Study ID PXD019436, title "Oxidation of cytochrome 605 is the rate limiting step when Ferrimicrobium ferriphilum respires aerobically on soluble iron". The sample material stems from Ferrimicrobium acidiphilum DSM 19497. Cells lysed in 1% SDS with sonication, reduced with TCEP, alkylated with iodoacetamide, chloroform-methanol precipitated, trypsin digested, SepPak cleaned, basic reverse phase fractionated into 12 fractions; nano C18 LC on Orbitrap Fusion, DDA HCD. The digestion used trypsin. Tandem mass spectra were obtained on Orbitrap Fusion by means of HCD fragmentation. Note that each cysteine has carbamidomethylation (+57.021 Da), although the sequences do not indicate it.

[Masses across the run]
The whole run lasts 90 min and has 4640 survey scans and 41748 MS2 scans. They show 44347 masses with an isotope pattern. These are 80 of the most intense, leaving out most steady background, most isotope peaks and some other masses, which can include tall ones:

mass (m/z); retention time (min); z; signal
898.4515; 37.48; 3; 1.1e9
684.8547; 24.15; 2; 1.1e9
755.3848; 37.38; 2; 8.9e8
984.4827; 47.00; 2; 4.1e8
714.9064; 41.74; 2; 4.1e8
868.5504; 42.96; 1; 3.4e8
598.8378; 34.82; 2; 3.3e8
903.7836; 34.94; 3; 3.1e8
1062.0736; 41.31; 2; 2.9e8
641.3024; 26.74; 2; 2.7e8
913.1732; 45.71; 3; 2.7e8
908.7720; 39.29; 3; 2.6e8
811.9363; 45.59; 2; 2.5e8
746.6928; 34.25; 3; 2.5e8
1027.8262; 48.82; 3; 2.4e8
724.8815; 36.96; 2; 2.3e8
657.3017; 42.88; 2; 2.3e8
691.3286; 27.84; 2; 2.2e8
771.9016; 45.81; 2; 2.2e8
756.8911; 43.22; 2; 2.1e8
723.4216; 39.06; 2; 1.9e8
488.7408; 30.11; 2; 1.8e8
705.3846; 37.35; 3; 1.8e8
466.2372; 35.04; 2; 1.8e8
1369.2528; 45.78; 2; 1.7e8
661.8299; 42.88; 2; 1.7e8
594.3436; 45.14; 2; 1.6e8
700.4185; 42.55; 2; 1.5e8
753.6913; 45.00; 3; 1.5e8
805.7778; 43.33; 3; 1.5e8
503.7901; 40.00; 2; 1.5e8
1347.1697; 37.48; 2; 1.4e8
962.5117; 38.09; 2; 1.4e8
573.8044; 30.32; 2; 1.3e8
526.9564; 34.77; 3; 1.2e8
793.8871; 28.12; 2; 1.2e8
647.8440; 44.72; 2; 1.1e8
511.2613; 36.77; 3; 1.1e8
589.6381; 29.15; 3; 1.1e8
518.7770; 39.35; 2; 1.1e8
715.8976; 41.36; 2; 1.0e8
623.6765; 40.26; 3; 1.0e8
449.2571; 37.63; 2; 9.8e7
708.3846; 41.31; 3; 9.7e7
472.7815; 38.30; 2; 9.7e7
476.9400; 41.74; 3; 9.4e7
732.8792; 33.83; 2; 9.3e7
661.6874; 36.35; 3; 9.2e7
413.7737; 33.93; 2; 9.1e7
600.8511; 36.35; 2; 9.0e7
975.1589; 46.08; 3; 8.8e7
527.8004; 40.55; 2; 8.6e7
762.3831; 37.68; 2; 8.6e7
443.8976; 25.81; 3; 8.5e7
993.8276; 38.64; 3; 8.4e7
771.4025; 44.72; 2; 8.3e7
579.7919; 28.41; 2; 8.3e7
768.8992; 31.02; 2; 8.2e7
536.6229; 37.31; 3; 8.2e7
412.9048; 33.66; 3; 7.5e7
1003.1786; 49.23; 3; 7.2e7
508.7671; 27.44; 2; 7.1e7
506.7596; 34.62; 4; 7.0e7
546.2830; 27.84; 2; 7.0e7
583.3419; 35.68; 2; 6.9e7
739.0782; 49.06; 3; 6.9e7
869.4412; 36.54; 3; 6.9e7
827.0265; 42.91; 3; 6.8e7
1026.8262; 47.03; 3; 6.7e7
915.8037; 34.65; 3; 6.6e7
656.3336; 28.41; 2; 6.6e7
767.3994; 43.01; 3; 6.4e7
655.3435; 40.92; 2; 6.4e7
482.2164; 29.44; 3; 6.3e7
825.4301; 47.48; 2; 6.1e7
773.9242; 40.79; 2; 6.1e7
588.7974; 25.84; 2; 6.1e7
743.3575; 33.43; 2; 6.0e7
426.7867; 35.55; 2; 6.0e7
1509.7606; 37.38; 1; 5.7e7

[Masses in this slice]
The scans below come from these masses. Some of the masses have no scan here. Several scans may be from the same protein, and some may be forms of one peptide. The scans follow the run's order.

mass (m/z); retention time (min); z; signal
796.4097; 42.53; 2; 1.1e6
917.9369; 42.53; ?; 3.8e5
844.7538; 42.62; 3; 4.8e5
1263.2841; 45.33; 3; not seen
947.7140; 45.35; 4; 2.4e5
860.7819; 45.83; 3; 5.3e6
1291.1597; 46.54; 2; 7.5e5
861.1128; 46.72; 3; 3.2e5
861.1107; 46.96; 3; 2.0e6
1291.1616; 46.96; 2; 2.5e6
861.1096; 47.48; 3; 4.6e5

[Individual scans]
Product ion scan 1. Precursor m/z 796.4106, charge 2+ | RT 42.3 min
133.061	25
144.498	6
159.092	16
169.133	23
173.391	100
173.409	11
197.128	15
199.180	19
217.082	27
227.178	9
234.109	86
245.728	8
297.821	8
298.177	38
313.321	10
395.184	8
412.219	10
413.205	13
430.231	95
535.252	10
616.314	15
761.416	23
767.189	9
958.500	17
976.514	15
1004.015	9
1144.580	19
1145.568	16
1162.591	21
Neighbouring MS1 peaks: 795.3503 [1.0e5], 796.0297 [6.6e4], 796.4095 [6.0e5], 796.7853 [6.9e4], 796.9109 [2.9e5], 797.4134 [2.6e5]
Candidate: LLTGYNVNTWPVTN
Estimated confidence: very likely
Identified fragments: 430.231 is y4, 234.109 is y2, 298.177 is internal-PVT, 217.082 is y2-NH3, 133.061 is y1, 761.416 is b7, 169.133 is internal-PV-CO, 1162.591 is b10, 199.180 is a2, 1144.580 is b10-H2O, 958.500 is b9-H2O, 159.092 is immonium W, 1145.568 is b10-NH3, 197.128 is internal-PV, 616.314 is y5, 976.514 is b9, 413.205 is y4-NH3, 412.219 is y4-H2O, 227.178 is b2

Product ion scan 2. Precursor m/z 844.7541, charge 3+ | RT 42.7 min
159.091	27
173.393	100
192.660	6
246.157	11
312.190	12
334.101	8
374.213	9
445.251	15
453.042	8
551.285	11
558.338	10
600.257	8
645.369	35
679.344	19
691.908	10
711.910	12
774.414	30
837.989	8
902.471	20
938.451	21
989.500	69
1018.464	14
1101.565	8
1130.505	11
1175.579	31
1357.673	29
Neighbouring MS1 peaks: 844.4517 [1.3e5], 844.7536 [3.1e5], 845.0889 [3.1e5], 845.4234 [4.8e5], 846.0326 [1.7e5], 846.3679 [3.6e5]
Candidate: PITLGYLDGNGANAWSQESLAQAR
Estimated confidence: very likely
Identified fragments: 989.500 is y9, 645.369 is b6, 1175.579 is y10, 774.414 is y7, 1357.673 is b14, 159.091 is immonium W, 902.471 is y8, 445.251 is y4, 312.190 is b3, 246.157 is y2, 558.338 is y5, 374.213 is y3, 1101.565 is b11

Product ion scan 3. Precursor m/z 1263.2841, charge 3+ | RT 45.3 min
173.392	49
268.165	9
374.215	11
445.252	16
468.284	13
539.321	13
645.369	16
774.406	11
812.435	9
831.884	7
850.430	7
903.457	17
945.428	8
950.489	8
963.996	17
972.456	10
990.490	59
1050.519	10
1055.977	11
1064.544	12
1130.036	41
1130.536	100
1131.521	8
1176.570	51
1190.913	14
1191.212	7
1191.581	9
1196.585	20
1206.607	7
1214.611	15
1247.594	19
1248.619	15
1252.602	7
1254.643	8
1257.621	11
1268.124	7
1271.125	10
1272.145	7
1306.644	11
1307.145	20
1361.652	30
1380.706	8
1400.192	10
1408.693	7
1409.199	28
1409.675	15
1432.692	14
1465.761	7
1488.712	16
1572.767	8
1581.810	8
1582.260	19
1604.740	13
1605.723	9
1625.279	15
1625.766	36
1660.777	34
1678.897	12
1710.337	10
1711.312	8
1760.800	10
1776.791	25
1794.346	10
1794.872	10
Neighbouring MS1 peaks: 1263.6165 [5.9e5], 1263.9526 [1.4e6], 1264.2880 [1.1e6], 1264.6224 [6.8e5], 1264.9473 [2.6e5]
Compared with scan 2, this peptide measures about 1255.59 Da heavier. The peaks in common include that scan's y3, y4 and y7.
Candidate: ISPAVASWCGPKPITLGYLDGN[Deamidated]GANAWSQ[Deamidated]ESLAQAR
Estimated confidence: likely
Identified fragments: 990.490 is y9, 1176.570 is y10, 1660.777 is y31²⁺, 1361.652 is y12, 1776.791 is y17, 1307.145 is b26²⁺ iso1, 1196.585 is y34³⁺, 1247.594 is y11, 903.457 is y8, 445.252 is y4, 645.369 is y6, 1488.712 is y28²⁺, 1625.279 is y30²⁺, 1432.692 is y13, 468.284 is b5, 1604.740 is y15, 539.321 is b6, 1678.897 is b16, 374.215 is y3, 1257.621 is prec-NH3³⁺, 1306.644 is b26²⁺, 774.406 is y7, 1794.346 is y34²⁺, 972.456 is b9, 1400.192 is y27-NH3²⁺, 1271.125 is b25²⁺, 1710.337 is y32²⁺, 812.435 is b8, 268.165 is internal-PAV, 945.428 is y18²⁺, 1572.767 is y29-H2O²⁺, 1254.643 is b12, 1408.693 is y27²⁺

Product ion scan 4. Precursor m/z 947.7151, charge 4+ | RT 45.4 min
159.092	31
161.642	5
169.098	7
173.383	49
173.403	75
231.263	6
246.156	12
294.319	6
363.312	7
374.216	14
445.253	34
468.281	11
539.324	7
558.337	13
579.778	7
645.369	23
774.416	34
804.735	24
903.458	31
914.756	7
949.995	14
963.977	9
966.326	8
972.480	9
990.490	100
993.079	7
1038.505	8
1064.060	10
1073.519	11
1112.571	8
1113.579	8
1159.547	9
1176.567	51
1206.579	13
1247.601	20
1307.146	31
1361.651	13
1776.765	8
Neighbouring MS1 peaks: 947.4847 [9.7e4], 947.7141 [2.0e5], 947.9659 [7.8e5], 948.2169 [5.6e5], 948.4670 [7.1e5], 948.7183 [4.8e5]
Relative to scan 2, the neutral mass is about 1255.59 Da heavier. Shared peaks include scan 2's y2, y3, y4, y5 and y7.
Candidate: ISPAVASWCGPKPITLGYLDGN[Deamidated]GANAWSQ[Deamidated]ESLAQAR
Estimated confidence: likely
Identified fragments: 990.490 is y9, 1176.567 is y10, 445.253 is y4, 774.416 is y7, 159.092 is immonium W, 903.458 is y8, 645.369 is y6, 1247.601 is y11, 374.216 is y3, 949.995 is b18²⁺, 1361.651 is y12, 558.337 is y5, 246.156 is y2, 468.281 is b5, 1064.060 is b20²⁺, 1159.547 is y10-NH3, 972.480 is y9-H2O, 1776.765 is y17, 579.778 is y10-H2O²⁺, 169.098 is internal-PA, 539.324 is b6

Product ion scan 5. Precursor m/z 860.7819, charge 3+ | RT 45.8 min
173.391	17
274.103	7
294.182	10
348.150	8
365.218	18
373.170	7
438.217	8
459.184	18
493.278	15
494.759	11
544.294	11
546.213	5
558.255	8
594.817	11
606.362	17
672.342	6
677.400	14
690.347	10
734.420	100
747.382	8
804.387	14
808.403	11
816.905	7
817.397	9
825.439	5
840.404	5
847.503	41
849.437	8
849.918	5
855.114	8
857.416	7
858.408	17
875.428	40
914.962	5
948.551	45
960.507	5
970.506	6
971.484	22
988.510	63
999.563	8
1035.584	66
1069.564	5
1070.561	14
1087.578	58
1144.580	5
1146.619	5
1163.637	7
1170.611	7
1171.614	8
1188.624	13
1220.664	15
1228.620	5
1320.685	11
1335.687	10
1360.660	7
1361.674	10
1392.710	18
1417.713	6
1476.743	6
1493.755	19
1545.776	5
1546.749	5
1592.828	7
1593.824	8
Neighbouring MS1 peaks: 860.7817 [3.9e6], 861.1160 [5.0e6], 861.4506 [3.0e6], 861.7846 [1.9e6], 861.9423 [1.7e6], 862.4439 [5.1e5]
Candidate: YPNTTINAIVTGDGQSTLGALQAFK
Estimated confidence: near certain
Identified fragments: 734.420 is y7, 1035.584 is y10, 988.510 is b9, 1087.578 is b10, 948.551 is y9, 847.503 is y8, 875.428 is b8, 971.484 is b9-NH3, 1493.755 is y15, 365.218 is y3, 1392.710 is y14, 459.184 is b4-NH3, 606.362 is y5, 858.408 is b8-NH3, 493.278 is y4, 1220.664 is y12, 1070.561 is b10-NH3, 677.400 is y6, 804.387 is b7, 1188.624 is b11, 690.347 is b6, 294.182 is y2, 1335.687 is y13, 855.114 is prec-NH3³⁺, 1171.614 is b11-H2O iso1, 1593.824 is y16 iso1, 747.382 is y15²⁺, 274.103 is internal-TGD, 1163.637 is y11, 373.170 is internal-VTGD, 1592.828 is y16, 857.416 is b8-H2O, 1170.611 is b11-H2O, 970.506 is b9-H2O, 1476.743 is y15-NH3, 672.342 is b6-H2O, 1146.619 is y11-NH3, 1228.620 is b12-NH3, 1069.564 is b10-H2O

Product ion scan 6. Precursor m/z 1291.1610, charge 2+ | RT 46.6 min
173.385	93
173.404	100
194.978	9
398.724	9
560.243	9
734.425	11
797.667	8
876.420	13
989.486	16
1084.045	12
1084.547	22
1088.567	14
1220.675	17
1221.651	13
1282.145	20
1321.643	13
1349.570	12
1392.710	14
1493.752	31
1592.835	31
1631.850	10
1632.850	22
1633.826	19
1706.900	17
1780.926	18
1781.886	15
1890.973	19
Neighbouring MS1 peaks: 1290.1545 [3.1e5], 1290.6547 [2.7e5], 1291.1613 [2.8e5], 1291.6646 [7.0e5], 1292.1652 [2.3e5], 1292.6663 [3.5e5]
Compared with scan 5, the neutral mass is about 0.98 Da heavier. The peaks in common include scan 5's y7, y12, y14, y15 and y16. Shifted by that mass: that scan's b8 to 876.420, b9 to 989.486, b10 to 1088.567.
Candidate: YPN[Deamidated]TTINAIVTGDGQSTLGALQAFK
Estimated confidence: likely
Identified fragments: 1592.835 is y16, 1493.752 is y15, 1282.145 is prec-H2O²⁺, 1890.973 is y19, 1220.675 is y12, 989.486 is b9, 1392.710 is y14, 1088.567 is b10, 876.420 is b8, 734.425 is y7, 560.243 is b5-H2O

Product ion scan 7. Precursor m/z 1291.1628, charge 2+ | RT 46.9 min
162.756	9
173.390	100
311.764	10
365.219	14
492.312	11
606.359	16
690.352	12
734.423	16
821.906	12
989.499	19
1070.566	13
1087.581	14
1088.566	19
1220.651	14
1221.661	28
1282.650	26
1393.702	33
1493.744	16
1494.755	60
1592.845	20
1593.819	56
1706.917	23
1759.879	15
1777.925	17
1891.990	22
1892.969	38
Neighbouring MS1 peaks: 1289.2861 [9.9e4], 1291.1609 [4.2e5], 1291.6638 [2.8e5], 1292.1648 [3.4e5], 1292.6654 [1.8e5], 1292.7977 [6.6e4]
Against scan 5, this peptide measures about 0.99 Da heavier. The peaks in common include scan 5's b6, b10, y3, y5 and y7. Moved by the same mass: that scan's y12 to 1221.661, y14 to 1393.702, y15 to 1494.755, y16 to 1593.819.
Candidate: YPNTTINAIVTGDGQ[Deamidated]STLGALQAFK
Estimated confidence: likely
Identified fragments: 1494.755 is y15, 1593.819 is y16, 1393.702 is y14, 1221.661 is y12, 1282.650 is prec-NH3²⁺, 1706.917 is y17, 1891.990 is y19, 1777.925 is y18, 606.359 is y5, 734.423 is y7, 365.219 is y3, 1087.581 is b10, 1070.566 is b10-NH3, 690.352 is b6

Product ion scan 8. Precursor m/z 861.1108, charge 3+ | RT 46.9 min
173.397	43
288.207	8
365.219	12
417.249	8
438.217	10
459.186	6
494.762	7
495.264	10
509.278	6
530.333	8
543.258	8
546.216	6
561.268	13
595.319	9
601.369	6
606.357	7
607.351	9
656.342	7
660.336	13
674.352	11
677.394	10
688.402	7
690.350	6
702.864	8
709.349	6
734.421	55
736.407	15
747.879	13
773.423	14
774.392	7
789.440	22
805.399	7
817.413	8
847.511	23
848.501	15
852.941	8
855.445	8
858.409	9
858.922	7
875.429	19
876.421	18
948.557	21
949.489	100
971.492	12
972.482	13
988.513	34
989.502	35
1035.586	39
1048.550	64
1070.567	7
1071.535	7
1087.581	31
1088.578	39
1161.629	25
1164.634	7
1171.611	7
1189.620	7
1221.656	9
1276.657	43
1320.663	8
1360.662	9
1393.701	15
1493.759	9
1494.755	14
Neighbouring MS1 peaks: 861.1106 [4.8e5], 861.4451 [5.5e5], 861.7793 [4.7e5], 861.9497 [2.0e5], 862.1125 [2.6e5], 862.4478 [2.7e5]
Against scan 5, the neutral mass is about 0.99 Da heavier. Shared peaks include scan 5's b10, y3, y5, y6, y7, y8, y9 and y10. Shifted by that mass, divided by the ion's charge: that scan's y11 to 1164.634, y12 to 1221.656, y14 to 1393.701, y15 to 1494.755, y15²⁺ to 747.879.
Candidate: YPNTTINAIVTGDGQ[Deamidated]STLGALQAFK
Estimated confidence: near certain
Identified fragments: 734.421 is y7, 1088.578 is b10 iso1, 1035.586 is y10, 988.513 is b9, 1087.581 is b10, 847.511 is y8, 948.557 is y9, 875.429 is b8, 1393.701 is y14, 1494.755 is y15, 660.336 is y13-NH3²⁺, 747.879 is y15²⁺, 971.492 is b9-NH3, 365.219 is y3, 677.394 is y6, 858.409 is b8-NH3, 1360.662 is b13, 1221.656 is y12, 855.445 is prec-NH3³⁺, 606.357 is y5, 1171.611 is b11-NH3, 1164.634 is y11, 1070.567 is b10-NH3, 690.350 is b6, 459.186 is b4-NH3

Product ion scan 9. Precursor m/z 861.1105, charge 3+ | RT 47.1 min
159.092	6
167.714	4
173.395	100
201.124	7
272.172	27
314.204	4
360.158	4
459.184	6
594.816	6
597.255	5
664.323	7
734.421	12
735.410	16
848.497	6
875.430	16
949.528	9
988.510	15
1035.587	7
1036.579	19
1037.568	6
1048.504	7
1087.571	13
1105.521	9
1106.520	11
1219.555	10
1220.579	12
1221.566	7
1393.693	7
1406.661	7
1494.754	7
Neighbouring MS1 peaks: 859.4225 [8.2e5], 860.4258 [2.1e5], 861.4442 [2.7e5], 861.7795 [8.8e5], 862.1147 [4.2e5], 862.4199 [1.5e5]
The same precursor as scan 8 and at about the same time. A modification may sit on another residue here, which would move the fragments between the two sites. The peaks in common include that scan's b8, b9, b10, y14 and y15.
Candidate: YPNTTINAIVTGDGQSTLGALQ[Deamidated]AFK
Estimated confidence: likely
Identified fragments: 1036.579 is y10, 875.430 is b8, 735.410 is y7, 988.510 is b9, 1087.571 is b10, 949.528 is y9, 1494.754 is y15, 1393.693 is y14, 848.497 is y8, 459.184 is b4-NH3

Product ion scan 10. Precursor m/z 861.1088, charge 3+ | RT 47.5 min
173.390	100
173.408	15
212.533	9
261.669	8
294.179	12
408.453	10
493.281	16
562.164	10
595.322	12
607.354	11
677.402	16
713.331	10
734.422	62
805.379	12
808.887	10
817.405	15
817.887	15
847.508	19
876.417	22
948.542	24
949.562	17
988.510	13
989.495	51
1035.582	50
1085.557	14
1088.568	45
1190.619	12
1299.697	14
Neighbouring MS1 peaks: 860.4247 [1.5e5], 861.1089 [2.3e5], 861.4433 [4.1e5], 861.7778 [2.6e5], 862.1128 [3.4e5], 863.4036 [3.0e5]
Candidate: YPNTTIN[Deamidated]AIVTGDGQSTLGALQAFK
Estimated confidence: toss-up
Other contenders: YPN[Deamidated]TTINAIVTGDGQSTLGALQAFK, long shot
The doubt is over which residue is modified.
Identified fragments (first sequence): 734.422 is y7, 989.495 is b9, 1035.582 is y10, 1088.568 is b10, 948.542 is y9, 876.417 is b8, 847.508 is y8, 493.281 is y4, 677.402 is y6, 805.379 is b7, 294.179 is y2

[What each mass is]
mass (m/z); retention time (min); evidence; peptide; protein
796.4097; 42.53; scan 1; LLTGYNVNTWPVTN; Periplasmic binding protein domain-containing protein (A0A0D8FQN3)
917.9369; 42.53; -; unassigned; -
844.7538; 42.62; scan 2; PITLGYLDGNGANAWSQESLAQAR; Periplasmic binding protein domain-containing protein (A0A0D8FQN3)
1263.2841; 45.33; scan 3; ISPAVASWCGPKPITLGYLDGN[Deamidated]GANAWSQ[Deamidated]ESLAQAR (uncertain); Periplasmic binding protein domain-containing protein (A0A0D8FQN3), if the peptide is right
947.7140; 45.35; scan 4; ISPAVASWCGPKPITLGYLDGN[Deamidated]GANAWSQ[Deamidated]ESLAQAR (uncertain); Periplasmic binding protein domain-containing protein (A0A0D8FQN3), if the peptide is right
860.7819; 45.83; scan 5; YPNTTINAIVTGDGQSTLGALQAFK; Periplasmic binding protein domain-containing protein (A0A0D8FQN3)
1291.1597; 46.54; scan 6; YPN[Deamidated]TTINAIVTGDGQSTLGALQAFK (uncertain); Periplasmic binding protein domain-containing protein (A0A0D8FQN3), if the peptide is right
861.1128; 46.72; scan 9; YPNTTINAIVTGDGQSTLGALQ[Deamidated]AFK (uncertain); Periplasmic binding protein domain-containing protein (A0A0D8FQN3), if the peptide is right
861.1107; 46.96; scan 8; YPNTTINAIVTGDGQ[Deamidated]STLGALQAFK; Periplasmic binding protein domain-containing protein (A0A0D8FQN3)
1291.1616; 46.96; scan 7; YPNTTINAIVTGDGQ[Deamidated]STLGALQAFK (uncertain); Periplasmic binding protein domain-containing protein (A0A0D8FQN3), if the peptide is right
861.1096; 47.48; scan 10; YPNTTIN[Deamidated]AIVTGDGQSTLGALQAFK (site uncertain); Periplasmic binding protein domain-containing protein (A0A0D8FQN3)

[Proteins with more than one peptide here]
- Scans 1, 2, 5, 8 and 10: 3 peptides of Periplasmic binding protein domain-containing protein (FEAC_28220, A0A0D8FQN3). These scans cover residues 69-92, 231-244 and 261-285 of its 398 residues. Scans 3, 4, 6, 7 and 9 may belong here too.